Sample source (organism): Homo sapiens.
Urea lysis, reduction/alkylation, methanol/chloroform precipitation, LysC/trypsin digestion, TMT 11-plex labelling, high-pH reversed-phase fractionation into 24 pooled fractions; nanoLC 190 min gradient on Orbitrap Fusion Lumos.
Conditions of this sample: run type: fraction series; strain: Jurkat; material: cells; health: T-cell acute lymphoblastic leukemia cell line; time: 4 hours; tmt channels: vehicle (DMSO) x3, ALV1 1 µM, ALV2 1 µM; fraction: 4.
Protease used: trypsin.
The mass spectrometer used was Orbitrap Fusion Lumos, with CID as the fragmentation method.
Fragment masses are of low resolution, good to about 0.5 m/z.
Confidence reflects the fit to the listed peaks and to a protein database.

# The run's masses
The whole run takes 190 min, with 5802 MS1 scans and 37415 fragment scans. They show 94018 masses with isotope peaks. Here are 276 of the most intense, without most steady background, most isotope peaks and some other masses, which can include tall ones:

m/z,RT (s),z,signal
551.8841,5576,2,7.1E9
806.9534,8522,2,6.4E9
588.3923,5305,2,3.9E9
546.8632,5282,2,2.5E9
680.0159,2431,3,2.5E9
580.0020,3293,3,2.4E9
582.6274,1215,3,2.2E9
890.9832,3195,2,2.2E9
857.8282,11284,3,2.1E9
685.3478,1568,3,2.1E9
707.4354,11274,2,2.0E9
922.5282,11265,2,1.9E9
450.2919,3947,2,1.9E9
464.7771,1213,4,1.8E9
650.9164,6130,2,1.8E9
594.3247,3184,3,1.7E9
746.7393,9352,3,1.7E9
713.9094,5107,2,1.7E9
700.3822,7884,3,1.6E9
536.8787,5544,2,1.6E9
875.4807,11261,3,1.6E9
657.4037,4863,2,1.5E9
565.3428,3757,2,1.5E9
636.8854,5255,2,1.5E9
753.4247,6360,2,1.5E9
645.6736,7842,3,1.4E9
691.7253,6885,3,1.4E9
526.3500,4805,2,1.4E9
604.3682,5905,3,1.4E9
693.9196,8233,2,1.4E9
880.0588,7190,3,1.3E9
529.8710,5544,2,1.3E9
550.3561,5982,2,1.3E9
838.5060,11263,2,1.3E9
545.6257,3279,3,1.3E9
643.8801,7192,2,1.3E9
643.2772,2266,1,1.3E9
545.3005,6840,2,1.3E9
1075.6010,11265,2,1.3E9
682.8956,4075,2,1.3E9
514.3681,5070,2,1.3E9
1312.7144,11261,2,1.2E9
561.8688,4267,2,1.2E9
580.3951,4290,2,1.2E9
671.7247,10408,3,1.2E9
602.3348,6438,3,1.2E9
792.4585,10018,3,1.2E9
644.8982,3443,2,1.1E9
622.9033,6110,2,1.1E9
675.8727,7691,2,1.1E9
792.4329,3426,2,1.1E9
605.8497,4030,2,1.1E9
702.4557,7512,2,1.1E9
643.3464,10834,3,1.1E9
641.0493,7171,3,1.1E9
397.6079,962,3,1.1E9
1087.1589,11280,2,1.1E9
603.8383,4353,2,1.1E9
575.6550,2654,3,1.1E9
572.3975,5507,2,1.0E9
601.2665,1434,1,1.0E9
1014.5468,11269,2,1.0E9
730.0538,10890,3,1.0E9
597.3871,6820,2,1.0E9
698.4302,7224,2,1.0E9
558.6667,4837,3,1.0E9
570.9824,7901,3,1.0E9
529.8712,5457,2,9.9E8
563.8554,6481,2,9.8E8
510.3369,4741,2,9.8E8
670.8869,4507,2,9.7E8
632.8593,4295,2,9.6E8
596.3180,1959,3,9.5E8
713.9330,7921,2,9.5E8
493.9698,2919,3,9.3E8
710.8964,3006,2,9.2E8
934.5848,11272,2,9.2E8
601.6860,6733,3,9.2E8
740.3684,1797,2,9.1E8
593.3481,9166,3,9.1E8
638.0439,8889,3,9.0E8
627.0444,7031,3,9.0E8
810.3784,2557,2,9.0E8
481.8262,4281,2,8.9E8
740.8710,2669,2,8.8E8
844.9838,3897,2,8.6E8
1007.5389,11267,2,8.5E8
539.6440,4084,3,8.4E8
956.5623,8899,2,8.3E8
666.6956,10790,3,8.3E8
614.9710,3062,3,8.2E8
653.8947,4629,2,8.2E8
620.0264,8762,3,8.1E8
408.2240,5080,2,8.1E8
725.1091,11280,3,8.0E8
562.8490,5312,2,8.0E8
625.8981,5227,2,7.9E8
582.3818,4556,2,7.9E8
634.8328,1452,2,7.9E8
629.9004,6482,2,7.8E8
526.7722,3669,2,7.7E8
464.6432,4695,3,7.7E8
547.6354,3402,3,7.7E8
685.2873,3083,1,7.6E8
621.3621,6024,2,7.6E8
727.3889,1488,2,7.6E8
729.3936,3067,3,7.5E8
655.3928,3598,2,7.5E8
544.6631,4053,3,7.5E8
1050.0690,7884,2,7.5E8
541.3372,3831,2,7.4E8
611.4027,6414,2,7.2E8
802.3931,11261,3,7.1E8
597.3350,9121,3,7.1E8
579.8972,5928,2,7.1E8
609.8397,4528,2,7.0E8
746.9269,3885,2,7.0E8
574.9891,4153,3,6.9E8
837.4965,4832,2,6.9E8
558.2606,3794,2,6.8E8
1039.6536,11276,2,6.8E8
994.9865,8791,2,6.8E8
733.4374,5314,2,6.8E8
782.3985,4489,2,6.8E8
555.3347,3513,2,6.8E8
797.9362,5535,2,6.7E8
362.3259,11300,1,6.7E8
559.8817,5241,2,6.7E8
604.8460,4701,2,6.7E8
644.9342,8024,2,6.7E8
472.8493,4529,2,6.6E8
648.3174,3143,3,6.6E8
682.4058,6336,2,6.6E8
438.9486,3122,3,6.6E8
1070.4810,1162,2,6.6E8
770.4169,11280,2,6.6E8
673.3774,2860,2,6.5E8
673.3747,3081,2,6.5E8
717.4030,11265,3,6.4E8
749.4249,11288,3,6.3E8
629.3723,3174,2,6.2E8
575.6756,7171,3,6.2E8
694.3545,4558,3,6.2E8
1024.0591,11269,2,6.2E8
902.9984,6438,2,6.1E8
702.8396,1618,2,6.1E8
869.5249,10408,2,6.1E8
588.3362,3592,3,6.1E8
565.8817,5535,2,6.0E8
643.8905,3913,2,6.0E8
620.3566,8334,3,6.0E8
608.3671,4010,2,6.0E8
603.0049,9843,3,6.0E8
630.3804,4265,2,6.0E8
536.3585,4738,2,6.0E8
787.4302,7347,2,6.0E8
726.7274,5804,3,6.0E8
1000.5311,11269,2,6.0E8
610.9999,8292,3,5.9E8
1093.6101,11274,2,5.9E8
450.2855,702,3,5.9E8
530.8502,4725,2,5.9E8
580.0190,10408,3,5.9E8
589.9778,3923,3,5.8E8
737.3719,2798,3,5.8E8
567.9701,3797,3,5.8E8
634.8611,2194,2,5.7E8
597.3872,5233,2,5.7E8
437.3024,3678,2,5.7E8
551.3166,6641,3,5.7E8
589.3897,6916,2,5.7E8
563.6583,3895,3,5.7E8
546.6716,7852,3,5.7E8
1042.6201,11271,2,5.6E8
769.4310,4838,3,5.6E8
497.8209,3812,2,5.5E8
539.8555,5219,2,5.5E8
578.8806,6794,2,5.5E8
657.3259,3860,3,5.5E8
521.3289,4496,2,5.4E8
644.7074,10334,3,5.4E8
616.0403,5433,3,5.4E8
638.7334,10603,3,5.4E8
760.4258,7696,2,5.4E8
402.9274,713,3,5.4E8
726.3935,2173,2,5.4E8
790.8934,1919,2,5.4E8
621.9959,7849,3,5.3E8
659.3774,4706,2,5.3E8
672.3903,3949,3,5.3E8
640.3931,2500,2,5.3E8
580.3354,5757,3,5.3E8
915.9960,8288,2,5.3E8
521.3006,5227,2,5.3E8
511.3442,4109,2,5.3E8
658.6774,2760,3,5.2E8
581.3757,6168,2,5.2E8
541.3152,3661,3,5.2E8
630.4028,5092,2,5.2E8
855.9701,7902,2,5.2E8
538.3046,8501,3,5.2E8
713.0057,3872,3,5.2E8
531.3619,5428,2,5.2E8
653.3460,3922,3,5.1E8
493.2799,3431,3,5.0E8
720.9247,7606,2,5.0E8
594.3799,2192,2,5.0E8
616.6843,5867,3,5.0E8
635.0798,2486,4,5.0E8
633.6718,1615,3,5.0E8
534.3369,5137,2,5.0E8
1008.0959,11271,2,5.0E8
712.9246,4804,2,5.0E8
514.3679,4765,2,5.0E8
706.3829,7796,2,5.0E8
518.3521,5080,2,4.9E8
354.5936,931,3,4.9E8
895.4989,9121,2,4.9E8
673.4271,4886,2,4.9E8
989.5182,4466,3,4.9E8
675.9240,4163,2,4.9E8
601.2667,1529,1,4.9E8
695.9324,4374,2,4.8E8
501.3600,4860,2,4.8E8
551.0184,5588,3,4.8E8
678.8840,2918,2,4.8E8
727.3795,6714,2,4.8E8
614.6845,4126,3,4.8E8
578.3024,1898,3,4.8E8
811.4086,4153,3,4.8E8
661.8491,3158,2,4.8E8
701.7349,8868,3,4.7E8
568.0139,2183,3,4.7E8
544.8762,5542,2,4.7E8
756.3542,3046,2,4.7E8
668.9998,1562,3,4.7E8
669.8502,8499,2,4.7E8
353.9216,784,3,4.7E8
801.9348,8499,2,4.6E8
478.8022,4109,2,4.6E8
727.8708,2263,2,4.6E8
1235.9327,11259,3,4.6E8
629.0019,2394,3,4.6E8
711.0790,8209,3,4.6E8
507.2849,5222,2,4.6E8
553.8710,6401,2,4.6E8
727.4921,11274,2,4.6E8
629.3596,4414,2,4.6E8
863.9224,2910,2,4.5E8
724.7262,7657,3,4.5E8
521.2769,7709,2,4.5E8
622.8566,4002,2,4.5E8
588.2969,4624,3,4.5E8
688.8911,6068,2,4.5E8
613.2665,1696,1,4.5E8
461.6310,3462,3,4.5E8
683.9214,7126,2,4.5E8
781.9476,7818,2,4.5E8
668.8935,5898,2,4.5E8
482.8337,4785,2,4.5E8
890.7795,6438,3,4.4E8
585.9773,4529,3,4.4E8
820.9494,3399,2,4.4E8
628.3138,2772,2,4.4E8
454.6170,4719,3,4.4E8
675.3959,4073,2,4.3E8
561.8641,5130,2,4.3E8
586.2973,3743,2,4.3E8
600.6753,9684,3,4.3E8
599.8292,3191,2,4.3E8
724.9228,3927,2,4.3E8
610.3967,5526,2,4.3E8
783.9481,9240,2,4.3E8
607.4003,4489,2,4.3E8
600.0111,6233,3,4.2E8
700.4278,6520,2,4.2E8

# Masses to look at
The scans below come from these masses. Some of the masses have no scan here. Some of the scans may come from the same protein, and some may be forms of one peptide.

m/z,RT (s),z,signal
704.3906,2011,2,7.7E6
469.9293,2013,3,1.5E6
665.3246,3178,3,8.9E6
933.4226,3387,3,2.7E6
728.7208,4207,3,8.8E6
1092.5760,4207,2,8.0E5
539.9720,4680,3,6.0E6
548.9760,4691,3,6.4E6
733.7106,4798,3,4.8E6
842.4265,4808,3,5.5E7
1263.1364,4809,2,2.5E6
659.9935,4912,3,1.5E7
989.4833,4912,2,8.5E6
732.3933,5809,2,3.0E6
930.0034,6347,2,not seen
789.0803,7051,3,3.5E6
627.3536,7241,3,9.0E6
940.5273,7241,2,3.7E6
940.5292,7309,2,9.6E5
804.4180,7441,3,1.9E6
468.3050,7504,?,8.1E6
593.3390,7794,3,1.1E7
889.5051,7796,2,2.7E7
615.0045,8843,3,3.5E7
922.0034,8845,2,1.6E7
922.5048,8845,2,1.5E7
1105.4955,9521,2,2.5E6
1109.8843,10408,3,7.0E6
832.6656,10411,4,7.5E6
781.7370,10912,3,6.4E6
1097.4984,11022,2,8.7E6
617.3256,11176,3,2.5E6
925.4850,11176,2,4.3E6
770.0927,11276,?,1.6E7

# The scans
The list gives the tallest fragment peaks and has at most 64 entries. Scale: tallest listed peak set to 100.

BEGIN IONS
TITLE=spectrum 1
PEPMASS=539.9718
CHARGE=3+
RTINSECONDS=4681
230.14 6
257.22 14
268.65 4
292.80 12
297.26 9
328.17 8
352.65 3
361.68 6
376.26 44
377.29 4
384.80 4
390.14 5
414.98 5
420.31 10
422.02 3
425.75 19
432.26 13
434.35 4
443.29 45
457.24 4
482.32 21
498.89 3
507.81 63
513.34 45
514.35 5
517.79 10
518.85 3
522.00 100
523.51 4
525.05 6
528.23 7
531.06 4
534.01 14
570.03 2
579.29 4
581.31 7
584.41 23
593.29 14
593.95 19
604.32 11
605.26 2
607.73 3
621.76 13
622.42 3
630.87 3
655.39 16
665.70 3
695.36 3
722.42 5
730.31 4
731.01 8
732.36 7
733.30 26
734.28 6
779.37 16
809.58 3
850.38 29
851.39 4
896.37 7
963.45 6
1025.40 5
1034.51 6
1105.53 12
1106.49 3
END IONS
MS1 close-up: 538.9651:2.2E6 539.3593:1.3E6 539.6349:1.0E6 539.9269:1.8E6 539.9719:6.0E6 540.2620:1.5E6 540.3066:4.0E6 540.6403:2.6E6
Shortlist:
1) (tmt)-SN(deam)FAEALAAHK(tmt) | 0.95
Fragment ions:
257.22 → y2²⁺ or y5³⁺
292.80 → y3²⁺
328.17 → y4²⁺
376.26 → y1
377.29 → y1 13C
384.80 → y5²⁺
390.14 → b5²⁺
420.31 → y6²⁺
425.75 → b6²⁺
432.26 → b2
482.32 → b7²⁺
513.34 → y2
514.35 → y2 13C
517.79 → b8²⁺
534.01 → p-H2O³⁺
579.29 → b3
584.41 → y3
593.95 → y9²⁺
621.76 → b10²⁺
655.39 → y4
779.37 → b5
850.38 → b6
851.39 → b6 13C
963.45 → b7
1034.51 → b8
1105.53 → b9
1106.49 → b9 13C

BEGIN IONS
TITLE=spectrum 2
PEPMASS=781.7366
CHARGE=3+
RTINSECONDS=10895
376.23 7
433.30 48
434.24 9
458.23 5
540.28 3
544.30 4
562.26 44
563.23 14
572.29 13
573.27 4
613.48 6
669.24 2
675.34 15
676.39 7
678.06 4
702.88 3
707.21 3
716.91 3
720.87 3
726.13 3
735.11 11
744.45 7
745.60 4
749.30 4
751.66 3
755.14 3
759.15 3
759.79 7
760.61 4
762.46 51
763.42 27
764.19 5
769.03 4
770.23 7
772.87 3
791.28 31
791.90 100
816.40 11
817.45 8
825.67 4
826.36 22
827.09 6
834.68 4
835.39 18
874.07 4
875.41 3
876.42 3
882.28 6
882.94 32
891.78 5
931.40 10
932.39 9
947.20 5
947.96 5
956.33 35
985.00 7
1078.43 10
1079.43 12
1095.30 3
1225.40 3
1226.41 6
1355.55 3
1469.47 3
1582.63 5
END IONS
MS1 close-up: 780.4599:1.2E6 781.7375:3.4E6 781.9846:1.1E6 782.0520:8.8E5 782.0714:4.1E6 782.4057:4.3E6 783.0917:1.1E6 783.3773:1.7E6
Shortlist:
1) (tmt)-VENPFDFM(ox)ENISLEGK(tmt) | 0.99
Fragment ions:
376.23 → y1
433.30 → y2
434.24 → y2 13C
458.23 → b2
562.26 → y3
563.23 → y3 13C
572.29 → b3
573.27 → b3 13C
613.48 → b8²⁺
675.34 → y4
676.39 → y4 13C
735.11 → b10²⁺
744.45 → y5-H2O
745.60 → y5-H2O 13C
762.46 → y5
763.42 → y5 13C
791.28 → b11²⁺
816.40 → b5
826.36 → b12-H2O²⁺ or b12-NH3²⁺
835.39 → b12²⁺
875.41 → y6
931.40 → b6
956.33 → b14²⁺
1078.43 → b7
1225.40 → b8

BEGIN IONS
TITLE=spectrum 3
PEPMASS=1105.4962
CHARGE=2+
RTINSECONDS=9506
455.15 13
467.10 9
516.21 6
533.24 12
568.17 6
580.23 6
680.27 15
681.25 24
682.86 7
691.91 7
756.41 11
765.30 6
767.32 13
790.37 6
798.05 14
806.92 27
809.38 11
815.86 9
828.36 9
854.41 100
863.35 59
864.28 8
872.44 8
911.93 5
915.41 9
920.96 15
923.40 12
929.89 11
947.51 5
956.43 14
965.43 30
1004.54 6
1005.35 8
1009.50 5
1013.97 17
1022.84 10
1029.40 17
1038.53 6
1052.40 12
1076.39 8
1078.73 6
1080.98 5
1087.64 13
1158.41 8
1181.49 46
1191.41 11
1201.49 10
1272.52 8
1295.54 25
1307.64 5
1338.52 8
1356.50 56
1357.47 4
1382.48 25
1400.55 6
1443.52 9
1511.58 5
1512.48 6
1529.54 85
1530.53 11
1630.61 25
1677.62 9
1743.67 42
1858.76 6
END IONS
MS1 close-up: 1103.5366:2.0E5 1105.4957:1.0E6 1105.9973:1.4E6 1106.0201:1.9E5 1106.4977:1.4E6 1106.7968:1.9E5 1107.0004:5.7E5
Shortlist:
1) (tmt)-M(ox)GVM(ox)SSPTENSFTLDADF | 0.99
Fragment ions:
467.10 → y4
516.21 → b3-NH3
533.24 → b3
580.23 → y5
680.27 → b4
681.25 → y6
767.32 → b5
828.36 → y7
854.41 → b6
915.41 → y8
923.40 → a7
1029.40 → y9
1052.40 → b8
1158.41 → y10
1181.49 → b9
1295.54 → b10
1338.52 → y12-H2O
1356.50 → y12
1357.47 → y12 13C
1382.48 → b11
1443.52 → y13
1511.58 → b12-H2O
1529.54 → b12
1630.61 → b13
1677.62 → y15
1743.67 → b14
1858.76 → b15

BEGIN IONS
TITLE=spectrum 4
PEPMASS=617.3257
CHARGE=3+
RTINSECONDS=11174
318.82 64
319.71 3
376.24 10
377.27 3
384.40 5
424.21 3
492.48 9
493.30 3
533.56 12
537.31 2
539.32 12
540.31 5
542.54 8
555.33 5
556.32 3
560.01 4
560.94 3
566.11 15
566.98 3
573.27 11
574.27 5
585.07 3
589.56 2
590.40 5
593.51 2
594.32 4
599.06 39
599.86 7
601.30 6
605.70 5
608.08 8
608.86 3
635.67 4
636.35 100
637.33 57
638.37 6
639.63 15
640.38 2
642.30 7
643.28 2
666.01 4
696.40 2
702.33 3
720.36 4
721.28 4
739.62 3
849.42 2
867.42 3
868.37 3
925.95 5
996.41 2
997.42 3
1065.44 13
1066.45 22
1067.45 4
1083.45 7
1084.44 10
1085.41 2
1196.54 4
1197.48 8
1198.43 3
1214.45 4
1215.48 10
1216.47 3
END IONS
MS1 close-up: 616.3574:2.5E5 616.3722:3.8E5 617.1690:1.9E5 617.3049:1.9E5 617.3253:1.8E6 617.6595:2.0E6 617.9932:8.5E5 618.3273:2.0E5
Shortlist:
1) ISATSIFFESMPYK(tmt) | 0.99
Fragment ions:
318.82 → y3²⁺
376.24 → y1
377.27 → y1 13C
492.48 → y6²⁺
539.32 → y2
540.31 → y2 13C
542.54 → b10²⁺
555.33 → b6-H2O
566.11 → y7²⁺
573.27 → b6
599.06 → b11-H2O²⁺
636.35 → y3
639.63 → y8²⁺
702.33 → b7-H2O
720.36 → b7
849.42 → b8-H2O
867.42 → b8
996.41 → b9
1065.44 → b10-H2O
1083.45 → b10
1196.54 → b11-H2O
1214.45 → b11

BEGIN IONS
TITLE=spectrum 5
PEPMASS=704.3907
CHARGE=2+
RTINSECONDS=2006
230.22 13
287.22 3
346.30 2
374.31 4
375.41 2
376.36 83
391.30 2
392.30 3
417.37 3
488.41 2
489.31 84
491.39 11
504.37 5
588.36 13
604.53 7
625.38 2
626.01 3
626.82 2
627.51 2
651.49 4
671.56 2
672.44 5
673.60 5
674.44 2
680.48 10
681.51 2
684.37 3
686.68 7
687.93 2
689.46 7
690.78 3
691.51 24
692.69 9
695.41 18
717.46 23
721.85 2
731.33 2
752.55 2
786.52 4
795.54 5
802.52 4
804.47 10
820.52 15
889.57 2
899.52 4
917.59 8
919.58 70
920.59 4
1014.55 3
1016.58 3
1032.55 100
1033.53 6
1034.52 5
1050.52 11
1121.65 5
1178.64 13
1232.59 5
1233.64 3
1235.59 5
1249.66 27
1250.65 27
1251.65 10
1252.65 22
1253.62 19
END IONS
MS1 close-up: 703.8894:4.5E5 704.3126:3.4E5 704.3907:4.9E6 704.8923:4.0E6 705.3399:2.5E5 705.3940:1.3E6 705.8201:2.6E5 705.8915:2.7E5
Shortlist:
1) (tmt)-GSDVESLDK(tmt) | 0.99
Fragment ions:
287.22 → b1
374.31 → b2
376.36 → y1
489.31 → b3
491.39 → y2
588.36 → b4
604.53 → y3
689.46 → a5
691.51 → y4
692.69 → y4 13C
695.41 → p-H2O²⁺
717.46 → b5
786.52 → b6-H2O
802.52 → y5-H2O
804.47 → b6
820.52 → y5
889.57 → a7
899.52 → b7-H2O
917.59 → b7
919.58 → y6
920.59 → y6 13C
1014.55 → b8-H2O
1016.58 → y7-H2O
1032.55 → b8
1033.53 → b8 13C
1121.65 → y8

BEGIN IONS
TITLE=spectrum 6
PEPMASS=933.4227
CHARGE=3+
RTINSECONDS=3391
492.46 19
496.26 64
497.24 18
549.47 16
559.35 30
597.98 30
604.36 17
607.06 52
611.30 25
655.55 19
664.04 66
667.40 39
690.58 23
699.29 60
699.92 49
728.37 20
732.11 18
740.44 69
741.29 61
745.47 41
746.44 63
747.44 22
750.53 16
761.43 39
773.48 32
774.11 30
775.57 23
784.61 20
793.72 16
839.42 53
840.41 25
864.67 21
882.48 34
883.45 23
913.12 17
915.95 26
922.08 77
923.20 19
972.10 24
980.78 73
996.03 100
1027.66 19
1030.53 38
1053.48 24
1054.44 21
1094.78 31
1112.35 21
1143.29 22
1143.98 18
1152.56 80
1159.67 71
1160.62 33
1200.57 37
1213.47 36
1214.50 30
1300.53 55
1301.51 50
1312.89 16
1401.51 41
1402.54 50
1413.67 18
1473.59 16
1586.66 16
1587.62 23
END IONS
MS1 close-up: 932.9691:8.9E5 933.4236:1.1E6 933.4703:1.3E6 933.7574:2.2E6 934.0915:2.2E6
Shortlist:
1) (tmt)-ETVWHTNDNATSC(cam)DVVEDTGYR | 0.99
Fragment ions:
492.46 → b6²⁺
496.26 → y4
497.24 → y4 13C
549.47 → b7²⁺
559.35 → b3
611.30 → y5
664.04 → b9²⁺
699.29 → b10²⁺
740.44 → y6
745.47 → b4
793.72 → b12²⁺ or y14²⁺
839.42 → y7
840.41 → y7 13C
882.48 → b5
883.45 → b5 13C
922.08 → b14-H2O²⁺
980.78 → b15²⁺
1027.66 → y18²⁺
1053.48 → y9
1094.78 → b17²⁺
1213.47 → y10
1214.50 → y10 13C
1300.53 → y11
1301.51 → y11 13C
1312.89 → b21²⁺
1401.51 → y12
1586.66 → y14

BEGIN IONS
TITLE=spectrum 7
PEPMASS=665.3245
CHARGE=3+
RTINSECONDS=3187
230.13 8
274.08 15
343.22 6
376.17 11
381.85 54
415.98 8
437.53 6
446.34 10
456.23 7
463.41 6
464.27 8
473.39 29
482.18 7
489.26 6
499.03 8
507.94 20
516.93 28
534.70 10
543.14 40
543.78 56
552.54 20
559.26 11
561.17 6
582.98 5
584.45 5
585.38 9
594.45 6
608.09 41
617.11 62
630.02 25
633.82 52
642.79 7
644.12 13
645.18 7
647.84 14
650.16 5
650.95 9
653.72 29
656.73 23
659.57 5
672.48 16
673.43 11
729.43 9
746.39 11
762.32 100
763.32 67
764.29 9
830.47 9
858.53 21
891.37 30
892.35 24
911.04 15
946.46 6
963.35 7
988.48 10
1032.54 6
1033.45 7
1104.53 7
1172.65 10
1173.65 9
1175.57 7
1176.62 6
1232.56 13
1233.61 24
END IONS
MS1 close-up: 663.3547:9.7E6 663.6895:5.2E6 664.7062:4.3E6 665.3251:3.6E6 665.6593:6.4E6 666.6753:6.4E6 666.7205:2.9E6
Shortlist:
1) (tmt)-SELLGTDSAEPEM(ox)DVR | 0.99
Fragment ions:
274.08 → y2
381.85 → y6²⁺
446.34 → y7²⁺ or b2
473.39 → b7²⁺ or y8-NH3²⁺
482.18 → y8²⁺
507.94 → b8-H2O²⁺
516.93 → b8²⁺
543.14 → b9-H2O²⁺
552.54 → b9²⁺
559.26 → b3
582.98 → y10²⁺
608.09 → b10-H2O²⁺
617.11 → b10²⁺
659.57 → p-H2O³⁺
672.48 → b4
729.43 → b5
762.32 → y6
830.47 → b6
891.37 → y7
1032.54 → b8
1232.56 → b10

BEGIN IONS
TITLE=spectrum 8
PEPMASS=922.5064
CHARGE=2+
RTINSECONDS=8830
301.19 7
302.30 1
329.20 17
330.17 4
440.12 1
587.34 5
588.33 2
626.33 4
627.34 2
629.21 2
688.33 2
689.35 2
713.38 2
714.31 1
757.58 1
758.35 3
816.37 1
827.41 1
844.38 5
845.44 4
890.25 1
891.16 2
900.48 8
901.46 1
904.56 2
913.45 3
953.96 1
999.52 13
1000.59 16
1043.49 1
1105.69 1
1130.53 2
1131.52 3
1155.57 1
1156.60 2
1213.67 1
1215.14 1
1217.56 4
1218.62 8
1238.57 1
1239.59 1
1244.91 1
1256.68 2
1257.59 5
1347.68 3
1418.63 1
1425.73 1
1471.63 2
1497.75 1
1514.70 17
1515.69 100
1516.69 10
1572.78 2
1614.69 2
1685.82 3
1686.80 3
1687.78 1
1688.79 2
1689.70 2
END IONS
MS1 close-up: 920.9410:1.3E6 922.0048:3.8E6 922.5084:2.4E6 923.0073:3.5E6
Shortlist:
1) (tmt)-VPAESMPTLTPAFPR as its M+1 isotope | 0.90
Fragment ions:
301.19 → a1
329.20 → b1
587.34 → y5
588.33 → y5 13C
626.33 → b4
627.34 → b4 13C
688.33 → y6
713.38 → b5
714.31 → b5 13C
758.35 → y14²⁺
844.38 → b6
999.52 → y9
1155.57 → b9
1217.56 → y11
1256.68 → b10
1514.70 → y14

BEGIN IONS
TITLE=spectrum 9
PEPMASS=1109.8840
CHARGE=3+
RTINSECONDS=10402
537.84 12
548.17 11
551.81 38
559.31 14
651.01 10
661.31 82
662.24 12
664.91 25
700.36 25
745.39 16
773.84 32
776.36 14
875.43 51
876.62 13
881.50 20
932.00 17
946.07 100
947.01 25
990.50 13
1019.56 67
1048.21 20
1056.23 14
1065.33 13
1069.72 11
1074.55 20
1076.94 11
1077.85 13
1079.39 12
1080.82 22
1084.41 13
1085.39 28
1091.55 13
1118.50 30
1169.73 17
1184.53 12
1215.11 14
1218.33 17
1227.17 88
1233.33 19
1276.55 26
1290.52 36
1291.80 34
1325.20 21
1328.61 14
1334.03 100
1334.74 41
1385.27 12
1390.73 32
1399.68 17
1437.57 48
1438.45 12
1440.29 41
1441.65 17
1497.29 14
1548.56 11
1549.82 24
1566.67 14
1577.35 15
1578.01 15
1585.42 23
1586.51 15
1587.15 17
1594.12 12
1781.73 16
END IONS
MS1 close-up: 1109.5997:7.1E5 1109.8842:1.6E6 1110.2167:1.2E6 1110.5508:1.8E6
Shortlist:
1) (tmt)-SELWK(tmt)PEAFSQEFGDQDVDLVNC(cam)R | 0.99
Fragment ions:
548.17 → y4
551.81 → b5²⁺
559.31 → b3
661.31 → y5
662.24 → y5 13C
664.91 → b7²⁺
700.36 → b8²⁺
745.39 → b4
773.84 → b9²⁺
776.36 → y6
875.43 → y7
876.62 → y7 13C
881.50 → b11²⁺
946.07 → b12²⁺
990.50 → y8
1019.56 → b13²⁺
1048.21 → b14²⁺
1065.33 → y18²⁺
1118.50 → y9
1169.73 → b16²⁺
1227.17 → b17²⁺
1276.55 → b18²⁺
1290.52 → y11
1291.80 → y20²⁺
1325.20 → b19-H2O²⁺
1328.61 → b7
1334.03 → b19²⁺
1385.27 → y21²⁺
1390.73 → b20²⁺
1399.68 → b8
1437.57 → y12
1438.45 → y12 13C
1440.29 → b21²⁺
1441.65 → y22²⁺
1497.29 → b22²⁺ or y23-H2O²⁺
1566.67 → y13
1577.35 → b23²⁺
1781.73 → y15

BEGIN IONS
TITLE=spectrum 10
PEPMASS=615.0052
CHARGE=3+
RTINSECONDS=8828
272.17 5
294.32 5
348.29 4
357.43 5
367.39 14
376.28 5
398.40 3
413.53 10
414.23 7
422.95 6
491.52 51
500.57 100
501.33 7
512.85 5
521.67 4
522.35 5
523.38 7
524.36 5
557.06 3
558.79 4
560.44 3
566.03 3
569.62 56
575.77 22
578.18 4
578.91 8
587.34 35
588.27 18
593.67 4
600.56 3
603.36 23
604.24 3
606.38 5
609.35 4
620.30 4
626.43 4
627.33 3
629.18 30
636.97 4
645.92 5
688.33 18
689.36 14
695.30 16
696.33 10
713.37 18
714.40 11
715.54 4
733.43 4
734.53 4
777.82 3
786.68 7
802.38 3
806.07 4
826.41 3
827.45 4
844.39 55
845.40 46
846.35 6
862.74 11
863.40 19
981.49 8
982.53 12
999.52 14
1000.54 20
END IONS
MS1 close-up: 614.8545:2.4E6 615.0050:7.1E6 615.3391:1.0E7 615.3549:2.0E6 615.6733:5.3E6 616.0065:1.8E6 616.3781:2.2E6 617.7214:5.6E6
Shortlist:
1) (tmt)-VPAESMPTLTPAFPR | 0.90
Fragment ions:
272.17 → y2
500.57 → y9²⁺
569.62 → b9-H2O²⁺
587.34 → y5
588.27 → y5 13C
626.43 → b4
629.18 → b10²⁺
688.33 → y6
695.30 → b5-H2O
696.33 → b5-H2O 13C
713.37 → b5
714.40 → b5 13C
844.39 → b6
981.49 → y9-H2O
982.53 → y9-NH3
999.52 → y9

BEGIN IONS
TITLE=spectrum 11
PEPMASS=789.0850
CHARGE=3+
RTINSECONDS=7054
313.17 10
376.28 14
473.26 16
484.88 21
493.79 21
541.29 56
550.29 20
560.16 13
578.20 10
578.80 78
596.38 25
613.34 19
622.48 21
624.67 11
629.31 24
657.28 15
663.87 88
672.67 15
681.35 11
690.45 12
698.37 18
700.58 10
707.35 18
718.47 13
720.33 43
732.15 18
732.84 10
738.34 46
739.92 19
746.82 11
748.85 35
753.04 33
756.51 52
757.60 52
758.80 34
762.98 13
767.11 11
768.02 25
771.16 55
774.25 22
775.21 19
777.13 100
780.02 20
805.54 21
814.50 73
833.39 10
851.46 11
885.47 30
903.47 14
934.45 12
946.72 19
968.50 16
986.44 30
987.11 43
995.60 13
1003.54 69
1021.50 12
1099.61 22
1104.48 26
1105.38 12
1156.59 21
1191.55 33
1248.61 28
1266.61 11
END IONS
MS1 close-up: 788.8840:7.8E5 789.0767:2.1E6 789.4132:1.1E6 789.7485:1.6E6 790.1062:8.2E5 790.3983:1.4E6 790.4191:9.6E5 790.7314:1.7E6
Shortlist: no reliable match

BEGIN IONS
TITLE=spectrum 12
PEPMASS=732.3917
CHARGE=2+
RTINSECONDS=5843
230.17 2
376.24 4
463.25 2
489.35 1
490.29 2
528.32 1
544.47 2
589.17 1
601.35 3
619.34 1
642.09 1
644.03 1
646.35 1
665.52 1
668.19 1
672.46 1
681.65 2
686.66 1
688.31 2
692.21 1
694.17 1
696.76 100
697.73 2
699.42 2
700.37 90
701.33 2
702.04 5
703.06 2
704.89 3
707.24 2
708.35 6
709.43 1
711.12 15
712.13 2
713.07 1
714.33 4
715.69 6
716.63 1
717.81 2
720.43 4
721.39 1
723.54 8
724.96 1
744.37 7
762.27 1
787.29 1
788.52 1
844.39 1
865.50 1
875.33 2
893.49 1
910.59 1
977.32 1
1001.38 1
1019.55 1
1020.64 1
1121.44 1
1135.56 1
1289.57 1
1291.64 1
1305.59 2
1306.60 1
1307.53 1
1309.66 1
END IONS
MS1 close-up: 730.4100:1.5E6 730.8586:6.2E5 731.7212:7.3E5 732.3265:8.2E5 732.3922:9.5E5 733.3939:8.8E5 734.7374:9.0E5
Shortlist:
1) (tmt)-LM(ox)VHC(cam)DSK(tmt) | 0.90
Fragment ions:
376.24 → y1
708.35 → b4-H2O
709.43 → b4-H2O 13C
720.43 → y4-H2O
723.54 → p-H2O²⁺
875.33 → y5

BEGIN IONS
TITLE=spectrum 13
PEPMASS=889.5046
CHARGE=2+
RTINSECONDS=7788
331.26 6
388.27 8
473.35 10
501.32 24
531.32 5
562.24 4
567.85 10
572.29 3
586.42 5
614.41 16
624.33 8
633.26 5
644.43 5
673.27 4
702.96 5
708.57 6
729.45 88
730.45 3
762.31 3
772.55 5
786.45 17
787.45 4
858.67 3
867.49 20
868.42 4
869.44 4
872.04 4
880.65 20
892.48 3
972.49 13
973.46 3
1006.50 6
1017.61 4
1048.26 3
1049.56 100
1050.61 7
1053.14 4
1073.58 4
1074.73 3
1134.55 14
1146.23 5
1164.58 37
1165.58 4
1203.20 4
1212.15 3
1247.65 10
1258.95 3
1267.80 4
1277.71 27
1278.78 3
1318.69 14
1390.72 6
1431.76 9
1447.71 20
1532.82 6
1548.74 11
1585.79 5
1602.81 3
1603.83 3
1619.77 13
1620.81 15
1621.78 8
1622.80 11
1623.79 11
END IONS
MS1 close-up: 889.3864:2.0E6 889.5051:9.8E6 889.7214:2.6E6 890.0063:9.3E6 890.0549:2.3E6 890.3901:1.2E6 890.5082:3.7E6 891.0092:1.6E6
Shortlist:
1) (tmt)-TGLIDYNQLALTAR | 0.99
Fragment ions:
331.26 → b1
388.27 → b2
473.35 → a3
501.32 → b3
531.32 → y5
586.42 → a4
614.41 → b4
644.43 → y6
729.45 → b5
730.45 → b5 13C
772.55 → y7
869.44 → y8-NH3
880.65 → p-H2O²⁺
892.48 → b6
1006.50 → b7
1049.56 → y9
1050.61 → y9 13C
1134.55 → b8
1164.58 → y10
1165.58 → y10 13C
1247.65 → b9
1277.71 → y11
1278.78 → y11 13C
1318.69 → b10
1390.72 → y12
1431.76 → b11
1447.71 → y13
1532.82 → b12
1585.79 → b13-H2O
1603.83 → b13

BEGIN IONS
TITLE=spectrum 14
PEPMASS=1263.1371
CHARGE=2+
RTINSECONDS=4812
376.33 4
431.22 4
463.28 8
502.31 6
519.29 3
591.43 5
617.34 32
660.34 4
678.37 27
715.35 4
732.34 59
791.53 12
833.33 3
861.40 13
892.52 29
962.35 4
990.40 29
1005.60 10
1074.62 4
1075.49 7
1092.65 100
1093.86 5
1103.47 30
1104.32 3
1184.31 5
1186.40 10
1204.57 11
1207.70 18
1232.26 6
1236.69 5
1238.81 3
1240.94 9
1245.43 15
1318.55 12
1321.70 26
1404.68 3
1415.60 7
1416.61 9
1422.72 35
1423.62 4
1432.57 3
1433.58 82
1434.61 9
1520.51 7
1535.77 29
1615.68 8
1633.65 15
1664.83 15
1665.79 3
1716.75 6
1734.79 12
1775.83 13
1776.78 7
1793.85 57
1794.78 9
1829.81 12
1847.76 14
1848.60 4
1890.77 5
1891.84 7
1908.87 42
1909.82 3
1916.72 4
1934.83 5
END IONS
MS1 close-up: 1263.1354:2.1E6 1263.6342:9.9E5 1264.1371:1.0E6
Shortlist:
1) (tmt)-NSADDEELTNDSLTLSQSK(tmt) | 0.99
Fragment ions:
376.33 → y1
431.22 → b2
463.28 → y2
502.31 → b3
591.43 → y3
617.34 → b4
660.34 → y4-H2O
678.37 → y4
715.35 → b5-NH3
732.34 → b5
791.53 → y5
833.33 → a6
861.40 → b6
892.52 → y6
962.35 → a7
990.40 → b7
1005.60 → y7
1074.62 → y8-H2O
1092.65 → y8
1103.47 → b8
1104.32 → b8 13C
1186.40 → b9-H2O
1204.57 → b9
1207.70 → y9
1318.55 → b10
1321.70 → y10
1404.68 → y11-H2O
1415.60 → b11-H2O
1416.61 → b11-NH3
1422.72 → y11
1423.62 → y11 13C
1433.58 → b11
1434.61 → b11 13C
1520.51 → b12
1535.77 → y12
1615.68 → b13-H2O
1633.65 → b13
1664.83 → y13
1665.79 → y13 13C
1716.75 → b14-H2O
1734.79 → b14
1775.83 → y14-H2O
1776.78 → y14-H2O 13C
1793.85 → y14
1794.78 → y14 13C
1829.81 → b15-H2O
1847.76 → b15
1848.60 → b15 13C
1891.84 → y15-NH3
1908.87 → y15
1909.82 → y15 13C
1916.72 → b16-H2O
1934.83 → b16

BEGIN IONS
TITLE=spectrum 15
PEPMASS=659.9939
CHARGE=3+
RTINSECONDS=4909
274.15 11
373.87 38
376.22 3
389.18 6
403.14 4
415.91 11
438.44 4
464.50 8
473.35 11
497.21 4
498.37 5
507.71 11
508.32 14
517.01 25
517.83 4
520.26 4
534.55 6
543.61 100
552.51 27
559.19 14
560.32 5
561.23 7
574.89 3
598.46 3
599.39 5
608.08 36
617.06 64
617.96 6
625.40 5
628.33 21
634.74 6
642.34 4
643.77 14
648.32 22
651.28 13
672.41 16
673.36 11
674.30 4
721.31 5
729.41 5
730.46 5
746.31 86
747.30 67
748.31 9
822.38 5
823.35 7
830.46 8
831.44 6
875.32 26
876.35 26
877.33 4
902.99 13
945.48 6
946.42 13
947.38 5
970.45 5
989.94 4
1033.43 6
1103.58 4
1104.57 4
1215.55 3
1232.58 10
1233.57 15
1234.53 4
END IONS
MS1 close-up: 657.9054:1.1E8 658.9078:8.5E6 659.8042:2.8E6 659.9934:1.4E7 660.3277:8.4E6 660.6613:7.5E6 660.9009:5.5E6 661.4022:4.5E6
Against scan 7, this peptide measures about 15.99 Da lighter. The peaks in common include that scan's b3, b4, b5, b6, b9²⁺, b10, b10²⁺ and y2. Shifted by that mass, divided by the ion's charge: scan 7's y6 to 746.31, y6²⁺ to 373.87, y7 to 875.32, y10²⁺ to 574.89.
Shortlist:
1) (tmt)-SELLGTDSAEPEMDVR | 0.99
Fragment ions:
274.15 → y2
373.87 → y6²⁺
389.18 → y3
415.91 → b6²⁺
473.35 → b7²⁺ or y8²⁺
507.71 → b8-H2O²⁺
517.01 → b8²⁺ or y9²⁺
520.26 → y4
543.61 → b9-H2O²⁺
552.51 → b9²⁺
559.19 → b3
560.32 → b3 13C
574.89 → y10²⁺
608.08 → b10-H2O²⁺
617.06 → b10²⁺
625.40 → y11²⁺
672.41 → b4
729.41 → b5
746.31 → y6
822.38 → y15-H2O²⁺
830.46 → b6
875.32 → y7
945.48 → b7
946.42 → y8
947.38 → y8 13C
1033.43 → y9
1103.58 → b9
1232.58 → b10

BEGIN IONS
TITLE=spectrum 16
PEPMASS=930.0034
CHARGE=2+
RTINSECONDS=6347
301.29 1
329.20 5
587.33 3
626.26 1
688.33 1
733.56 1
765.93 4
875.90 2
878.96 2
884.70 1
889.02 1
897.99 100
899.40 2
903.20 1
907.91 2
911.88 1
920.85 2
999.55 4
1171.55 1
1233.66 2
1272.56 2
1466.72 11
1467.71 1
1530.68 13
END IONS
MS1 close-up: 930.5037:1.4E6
Against scan 10, the neutral mass is about 16.00 Da heavier. The peaks in common include scan 10's y5, y6 and y9.
Shortlist:
1) (tmt)-VPAESM(ox)PTLTPAFPR | 0.90
Fragment ions:
301.29 → a1
329.20 → b1
587.33 → y5
688.33 → y6
765.93 → y14²⁺
920.85 → p-H2O²⁺
999.55 → y9
1171.55 → b9
1272.56 → b10
1530.68 → y14

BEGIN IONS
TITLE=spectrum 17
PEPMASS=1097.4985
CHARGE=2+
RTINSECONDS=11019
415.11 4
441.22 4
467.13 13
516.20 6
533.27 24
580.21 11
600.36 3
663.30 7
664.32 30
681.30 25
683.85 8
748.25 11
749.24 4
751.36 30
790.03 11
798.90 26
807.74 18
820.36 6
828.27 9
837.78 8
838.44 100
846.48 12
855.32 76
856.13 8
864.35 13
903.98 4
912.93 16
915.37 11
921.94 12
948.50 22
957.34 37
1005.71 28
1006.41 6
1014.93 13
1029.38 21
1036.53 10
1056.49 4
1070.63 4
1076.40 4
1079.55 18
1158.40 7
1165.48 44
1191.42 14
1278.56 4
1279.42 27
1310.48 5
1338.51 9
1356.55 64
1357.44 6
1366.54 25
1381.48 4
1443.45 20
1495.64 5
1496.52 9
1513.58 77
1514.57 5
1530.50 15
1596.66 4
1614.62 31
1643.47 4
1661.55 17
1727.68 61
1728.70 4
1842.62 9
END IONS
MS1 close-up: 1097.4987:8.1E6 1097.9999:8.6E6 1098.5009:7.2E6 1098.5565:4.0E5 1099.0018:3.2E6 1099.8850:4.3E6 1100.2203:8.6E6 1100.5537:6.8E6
Relative to scan 3, the neutral mass is about 16.00 Da lighter. The peaks in common include that scan's y5, y6, y7, y8, y9, y10, y12 and y13. Shifted by that mass: scan 3's b4 to 664.32, b5 to 751.36, b6 to 838.44, b8 to 1036.53, b9 to 1165.48.
Shortlist:
1) (tmt)-M(ox)GVMSSPTENSFTLDADF | 0.60
2) (tmt)-MGVM(ox)SSPTENSFTLDADF | 0.35
Too few site-determining ions to place the modification firmly.
Fragment ions for the leading candidate:
467.13 → y4
516.20 → b3-NH3
533.27 → b3
580.21 → y5
663.30 → y6-H2O
664.32 → b4
681.30 → y6
751.36 → b5
820.36 → b6-H2O
828.27 → y7
838.44 → b6
915.37 → y8
1029.38 → y9
1036.53 → b8
1158.40 → y10
1165.48 → b9
1279.42 → b10
1338.51 → y12-H2O or a11
1356.55 → y12
1357.44 → y12 13C
1366.54 → b11
1443.45 → y13
1495.64 → b12-H2O
1496.52 → b12-NH3
1513.58 → b12
1514.57 → b12 13C
1530.50 → y14
1596.66 → b13-H2O
1614.62 → b13
1643.47 → y15-H2O
1661.55 → y15
1727.68 → b14
1728.70 → b14 13C
1842.62 → b15

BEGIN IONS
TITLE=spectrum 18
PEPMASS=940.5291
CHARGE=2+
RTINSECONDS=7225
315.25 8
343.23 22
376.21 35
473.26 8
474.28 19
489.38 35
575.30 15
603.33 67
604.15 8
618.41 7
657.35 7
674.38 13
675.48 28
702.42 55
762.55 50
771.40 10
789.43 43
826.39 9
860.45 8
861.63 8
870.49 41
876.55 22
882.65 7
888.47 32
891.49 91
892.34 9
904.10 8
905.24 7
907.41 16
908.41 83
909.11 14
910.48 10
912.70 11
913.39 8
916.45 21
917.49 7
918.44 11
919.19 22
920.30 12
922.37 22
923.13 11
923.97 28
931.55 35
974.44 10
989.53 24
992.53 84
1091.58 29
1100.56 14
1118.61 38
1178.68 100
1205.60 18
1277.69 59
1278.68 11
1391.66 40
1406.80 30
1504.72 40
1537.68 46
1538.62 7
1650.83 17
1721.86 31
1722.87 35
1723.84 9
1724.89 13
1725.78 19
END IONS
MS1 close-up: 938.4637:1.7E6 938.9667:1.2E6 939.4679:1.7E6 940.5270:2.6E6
Shortlist:
1) (tmt)-LMEVSVTESGEIK(tmt) | 0.99
Fragment ions:
315.25 → a1
343.23 → b1
376.21 → y1
474.28 → b2
489.38 → y2
575.30 → a3
603.33 → b3
604.15 → b3 13C
618.41 → y3
657.35 → y4-H2O
674.38 → a4
675.48 → y4
702.42 → b4
762.55 → y5
771.40 → b5-H2O
789.43 → b5
860.45 → a6
870.49 → b6-H2O
888.47 → b6
891.49 → y6
892.34 → y6 13C
931.55 → p-H2O²⁺
974.44 → y7-H2O
989.53 → b7
992.53 → y7
1091.58 → y8
1100.56 → b8-H2O
1118.61 → b8
1178.68 → y9
1205.60 → b9
1277.69 → y10
1278.68 → y10 13C
1391.66 → b11
1406.80 → y11
1504.72 → b12
1537.68 → y12
1538.62 → y12 13C

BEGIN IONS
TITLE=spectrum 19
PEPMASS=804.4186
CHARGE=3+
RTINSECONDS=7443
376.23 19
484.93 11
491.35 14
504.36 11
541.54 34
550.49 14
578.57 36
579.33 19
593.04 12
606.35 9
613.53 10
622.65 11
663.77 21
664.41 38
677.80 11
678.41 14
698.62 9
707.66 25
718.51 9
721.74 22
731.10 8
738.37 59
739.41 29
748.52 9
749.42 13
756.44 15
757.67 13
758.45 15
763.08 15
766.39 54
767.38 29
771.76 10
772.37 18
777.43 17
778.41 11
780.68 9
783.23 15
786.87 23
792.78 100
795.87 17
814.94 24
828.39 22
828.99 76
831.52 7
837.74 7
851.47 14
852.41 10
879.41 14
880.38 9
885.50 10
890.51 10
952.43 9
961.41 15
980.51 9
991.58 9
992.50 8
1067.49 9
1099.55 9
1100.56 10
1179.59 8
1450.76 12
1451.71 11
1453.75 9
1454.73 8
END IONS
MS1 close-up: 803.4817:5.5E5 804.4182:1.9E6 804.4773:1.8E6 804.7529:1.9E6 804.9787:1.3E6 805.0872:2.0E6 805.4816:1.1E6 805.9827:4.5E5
Shortlist:
1) (tmt)-NLEAVETLGSTSTIC(cam)S(fo)DK(tmt) | 0.70
2) (tmt)-NLEAVETLGSTS(fo)TIC(cam)SDK(tmt) | 0.10
3) (tmt)-NLEAVETLGSTST(fo)IC(cam)SDK(tmt) | 0.05
Too few site-determining ions to place the modification firmly.
Fragment ions for the leading candidate:
376.23 → y1
491.35 → y2
578.57 → b9²⁺
606.35 → y3
613.53 → b10-H2O²⁺
622.65 → b10²⁺
738.37 → b5-H2O
739.41 → b5-H2O 13C
749.42 → y4-NH3
756.44 → b5
766.39 → y4
767.38 → y4 13C
828.39 → y13²⁺
879.41 → y5
880.38 → y5 13C
885.50 → b6
961.41 → b16²⁺
980.51 → y6
1067.49 → y7
1099.55 → b8

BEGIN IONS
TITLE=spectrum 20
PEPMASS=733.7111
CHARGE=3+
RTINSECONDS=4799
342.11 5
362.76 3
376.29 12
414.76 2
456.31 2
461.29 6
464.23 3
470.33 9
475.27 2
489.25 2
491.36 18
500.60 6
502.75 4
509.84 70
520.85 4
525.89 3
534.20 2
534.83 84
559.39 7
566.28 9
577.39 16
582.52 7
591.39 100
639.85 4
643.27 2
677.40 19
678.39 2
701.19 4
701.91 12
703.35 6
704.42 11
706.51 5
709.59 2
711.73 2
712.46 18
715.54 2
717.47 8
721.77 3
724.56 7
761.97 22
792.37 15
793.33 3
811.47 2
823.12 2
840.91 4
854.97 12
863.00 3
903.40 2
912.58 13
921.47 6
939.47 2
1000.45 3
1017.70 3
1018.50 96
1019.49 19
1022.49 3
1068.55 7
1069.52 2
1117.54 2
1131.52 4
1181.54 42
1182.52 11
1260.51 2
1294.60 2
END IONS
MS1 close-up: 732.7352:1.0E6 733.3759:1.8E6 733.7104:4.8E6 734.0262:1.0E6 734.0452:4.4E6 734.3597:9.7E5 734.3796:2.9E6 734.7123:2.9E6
Shortlist:
1) (tmt)-PHLM(ox)SQELPEDWDK(tmt) | 0.99
Fragment ions:
362.76 → b4²⁺
376.29 → y1
464.23 → b2
470.33 → b6²⁺
491.36 → y2
509.84 → y6²⁺
534.83 → b7²⁺
559.39 → b3-H2O
566.28 → y7²⁺
577.39 → b3
591.39 → b8²⁺
639.85 → b9²⁺
677.40 → y3
678.39 → y3 13C
704.42 → b10²⁺
724.56 → b4
761.97 → b11²⁺
792.37 → y4
793.33 → y4 13C
811.47 → b5
854.97 → b12²⁺
912.58 → b13²⁺
939.47 → b6
1000.45 → y6-H2O
1018.50 → y6
1019.49 → y6 13C
1068.55 → b7
1069.52 → b7 13C
1131.52 → y7
1181.54 → b8
1182.52 → b8 13C

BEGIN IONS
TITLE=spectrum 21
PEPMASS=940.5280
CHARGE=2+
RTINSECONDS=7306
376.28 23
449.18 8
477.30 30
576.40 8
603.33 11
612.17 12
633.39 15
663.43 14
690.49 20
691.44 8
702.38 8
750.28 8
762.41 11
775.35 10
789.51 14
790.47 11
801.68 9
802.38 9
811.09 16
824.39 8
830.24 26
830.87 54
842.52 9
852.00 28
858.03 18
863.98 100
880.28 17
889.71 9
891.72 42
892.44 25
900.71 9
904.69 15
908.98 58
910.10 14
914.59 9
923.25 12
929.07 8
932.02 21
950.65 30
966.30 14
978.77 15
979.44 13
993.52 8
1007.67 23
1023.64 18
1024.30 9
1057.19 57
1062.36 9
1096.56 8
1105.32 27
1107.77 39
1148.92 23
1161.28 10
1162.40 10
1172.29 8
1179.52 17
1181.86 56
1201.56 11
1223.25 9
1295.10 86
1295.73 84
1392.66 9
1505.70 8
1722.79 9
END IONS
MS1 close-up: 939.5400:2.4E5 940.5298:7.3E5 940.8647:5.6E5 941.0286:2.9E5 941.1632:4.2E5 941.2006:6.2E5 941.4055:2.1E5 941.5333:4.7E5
Same precursor as scan 18. Shared peaks include that scan's b3, b4, b5, y1, y5 and y6.
Shortlist:
1) (tmt)-LMEVSVTESGEIK(tmt) | 0.90
Fragment ions:
376.28 → y1
603.33 → b3
702.38 → b4
762.41 → y5
789.51 → b5
891.72 → y6

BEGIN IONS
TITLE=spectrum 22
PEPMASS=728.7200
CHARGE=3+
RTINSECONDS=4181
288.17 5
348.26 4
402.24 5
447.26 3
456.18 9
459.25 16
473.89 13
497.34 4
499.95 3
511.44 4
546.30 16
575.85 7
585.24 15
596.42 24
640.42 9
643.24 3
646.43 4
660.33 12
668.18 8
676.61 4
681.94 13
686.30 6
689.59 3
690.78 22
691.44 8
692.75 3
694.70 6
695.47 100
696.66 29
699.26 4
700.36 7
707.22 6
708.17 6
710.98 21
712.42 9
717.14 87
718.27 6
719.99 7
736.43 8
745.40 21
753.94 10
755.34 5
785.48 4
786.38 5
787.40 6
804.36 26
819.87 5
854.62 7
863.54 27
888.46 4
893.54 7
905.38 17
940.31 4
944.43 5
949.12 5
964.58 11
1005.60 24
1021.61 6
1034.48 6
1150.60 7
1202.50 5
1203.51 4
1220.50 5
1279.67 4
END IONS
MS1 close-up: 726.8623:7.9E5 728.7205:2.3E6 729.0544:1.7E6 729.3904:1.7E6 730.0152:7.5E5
Shortlist:
1) (tmt)-GPIVVPTAGEETSGNSGNLR | 0.99
Fragment ions:
288.17 → y2
402.24 → y3
459.25 → y4
497.34 → b3
546.30 → y5
575.85 → b10²⁺
596.42 → b4
640.42 → b11²⁺
646.43 → y13²⁺
660.33 → y6
681.94 → b12-H2O²⁺
690.78 → b12²⁺
695.47 → b5
696.66 → b5 13C
699.26 → y7-H2O
700.36 → y7-NH3
717.14 → y7
718.27 → y7 13C
745.40 → y15²⁺
753.94 → b14-H2O²⁺
787.40 → y8-NH3
804.36 → y8
819.87 → b15²⁺
863.54 → b16²⁺
888.46 → y9-NH3
893.54 → b7
905.38 → y9
949.12 → b18²⁺
964.58 → b8
1005.60 → b19²⁺
1021.61 → b9
1034.48 → y10
1150.60 → b10
1202.50 → y12-H2O
1220.50 → y12
1279.67 → b11

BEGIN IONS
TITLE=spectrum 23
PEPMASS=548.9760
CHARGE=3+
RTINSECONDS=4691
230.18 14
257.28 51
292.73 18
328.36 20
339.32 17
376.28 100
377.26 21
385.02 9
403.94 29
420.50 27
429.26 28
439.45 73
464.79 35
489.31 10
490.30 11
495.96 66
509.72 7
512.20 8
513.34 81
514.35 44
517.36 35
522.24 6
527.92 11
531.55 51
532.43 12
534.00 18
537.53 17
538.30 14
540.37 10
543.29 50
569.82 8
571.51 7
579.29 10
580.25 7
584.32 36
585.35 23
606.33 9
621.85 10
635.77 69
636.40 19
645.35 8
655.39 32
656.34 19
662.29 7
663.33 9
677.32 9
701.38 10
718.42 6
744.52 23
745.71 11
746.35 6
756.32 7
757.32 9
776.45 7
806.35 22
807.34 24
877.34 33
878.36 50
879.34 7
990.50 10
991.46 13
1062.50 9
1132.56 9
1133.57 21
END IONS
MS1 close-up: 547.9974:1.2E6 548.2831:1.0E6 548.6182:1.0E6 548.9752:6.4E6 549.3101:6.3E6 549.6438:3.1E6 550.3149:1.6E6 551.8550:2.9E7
Against scan 1, this peptide measures about 27.01 Da heavier. The peaks in common include scan 1's y1, y2, y3, y3²⁺, y4, y4²⁺, y5²⁺ and y6²⁺. Shifted by that mass, divided by the ion's charge: that scan's b3 to 606.33, b5 to 806.35, b5²⁺ to 403.94, b6 to 877.34, b6²⁺ to 439.45.
Shortlist:
1) (tmt)-S(fo)NFAEALAAHK(tmt) | 0.85
Fragment ions:
257.28 → y2²⁺ or y5³⁺
292.73 → y3²⁺
328.36 → y4²⁺
339.32 → b4²⁺
376.28 → y1
377.26 → y1 13C
385.02 → y5²⁺
403.94 → b5²⁺
420.50 → y6²⁺
439.45 → b6²⁺
495.96 → b7²⁺
513.34 → y2
522.24 → b8-H2O²⁺
531.55 → b8²⁺
543.29 → p-H2O³⁺
584.32 → y3
606.33 → b3
635.77 → b10²⁺
655.39 → y4
677.32 → b4
806.35 → b5
877.34 → b6
990.50 → b7
1132.56 → b9

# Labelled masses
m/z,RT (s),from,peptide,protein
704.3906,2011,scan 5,(tmt)-GSDVESLDK(tmt),YME1L1
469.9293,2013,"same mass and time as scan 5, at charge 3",(tmt)-GSDVESLDK(tmt),YME1L1
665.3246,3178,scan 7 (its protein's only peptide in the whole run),(tmt)-SELLGTDSAEPEM(ox)DVR,USE1 (rests on one peptide)
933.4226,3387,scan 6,(tmt)-ETVWHTNDNATSC(cam)DVVEDTGYR,AGTPBP1
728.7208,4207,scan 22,(tmt)-GPIVVPTAGEETSGNSGNLR,AGTPBP1
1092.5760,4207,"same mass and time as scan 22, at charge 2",(tmt)-GPIVVPTAGEETSGNSGNLR,AGTPBP1
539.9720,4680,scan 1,(tmt)-SN(deam)FAEALAAHK(tmt),P4HB
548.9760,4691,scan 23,(tmt)-S(fo)NFAEALAAHK(tmt),P4HB
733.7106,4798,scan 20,(tmt)-PHLM(ox)SQELPEDWDK(tmt),P4HB
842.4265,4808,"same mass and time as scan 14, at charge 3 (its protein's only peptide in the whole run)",(tmt)-NSADDEELTNDSLTLSQSK(tmt),PHF14 (rests on one peptide)
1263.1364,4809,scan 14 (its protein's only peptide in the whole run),(tmt)-NSADDEELTNDSLTLSQSK(tmt),PHF14 (rests on one peptide)
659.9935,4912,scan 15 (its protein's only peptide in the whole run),(tmt)-SELLGTDSAEPEMDVR,USE1 (rests on one peptide)
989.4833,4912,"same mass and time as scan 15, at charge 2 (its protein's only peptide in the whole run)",(tmt)-SELLGTDSAEPEMDVR,USE1 (rests on one peptide)
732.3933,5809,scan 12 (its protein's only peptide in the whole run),(tmt)-LM(ox)VHC(cam)DSK(tmt),AMIGO2 (rests on one peptide)
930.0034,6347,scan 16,(tmt)-VPAESM(ox)PTLTPAFPR,KDM3B
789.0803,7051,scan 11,unknown,-
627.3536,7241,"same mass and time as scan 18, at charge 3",(tmt)-LMEVSVTESGEIK(tmt),KDM3B
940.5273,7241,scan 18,(tmt)-LMEVSVTESGEIK(tmt),KDM3B
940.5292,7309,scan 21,(tmt)-LMEVSVTESGEIK(tmt),KDM3B
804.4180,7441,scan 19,(tmt)-NLEAVETLGSTSTIC(cam)S(fo)DK(tmt) (site uncertain),ATP1A1 (or a close relative)
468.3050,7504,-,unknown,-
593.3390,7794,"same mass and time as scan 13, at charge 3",(tmt)-TGLIDYNQLALTAR,SHMT2
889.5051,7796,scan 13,(tmt)-TGLIDYNQLALTAR,SHMT2
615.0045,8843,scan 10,(tmt)-VPAESMPTLTPAFPR,KDM3B
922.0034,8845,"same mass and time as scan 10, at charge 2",(tmt)-VPAESMPTLTPAFPR,KDM3B
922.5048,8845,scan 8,(tmt)-VPAESMPTLTPAFPR as its M+1 isotope,KDM3B
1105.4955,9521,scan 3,(tmt)-M(ox)GVM(ox)SSPTENSFTLDADF,RRM2
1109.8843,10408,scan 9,(tmt)-SELWK(tmt)PEAFSQEFGDQDVDLVNC(cam)R,KDM3B
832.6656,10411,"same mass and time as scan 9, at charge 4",(tmt)-SELWK(tmt)PEAFSQEFGDQDVDLVNC(cam)R,KDM3B
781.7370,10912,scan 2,(tmt)-VENPFDFM(ox)ENISLEGK(tmt),RRM2
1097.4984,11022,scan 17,(tmt)-M(ox)GVMSSPTENSFTLDADF (site uncertain),RRM2
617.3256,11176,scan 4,ISATSIFFESMPYK(tmt),SHMT2 (or a close relative)
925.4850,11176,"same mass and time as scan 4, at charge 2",ISATSIFFESMPYK(tmt),SHMT2 (or a close relative)
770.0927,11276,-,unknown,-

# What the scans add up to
- Scans 1, 20 and 23: 2 peptides of Protein disulfide-isomerase (P4HB, P07237). These scans cover residues 32-42 and 353-366 of its 508 residues.
- Scans 2, 3 and 17: 2 peptides of Ribonucleoside-diphosphate reductase subunit M2 (RRM2, P31350). These scans cover residues 343-358 and 372-389 of its 389 residues.
- Scans 4 and 13: 2 peptides of Serine hydroxymethyltransferase, mitochondrial (SHMT2, P34897). These scans cover residues 183-196 and 201-214 of its 504 residues. 1 of the peptides could also come from a close relative.
- Scans 6 and 22: 2 peptides of Cytosolic carboxypeptidase 1 (AGTPBP1, Q9UPW5). These scans cover residues 454-473 and 1034-1055 of its 1226 residues.
- Scans 8, 9, 10, 16, 18 and 21: 3 peptides of Lysine-specific demethylase 3B (KDM3B, Q7LBC6). These scans cover residues 228-240, 593-607 and 1426-1449 of its 1761 residues.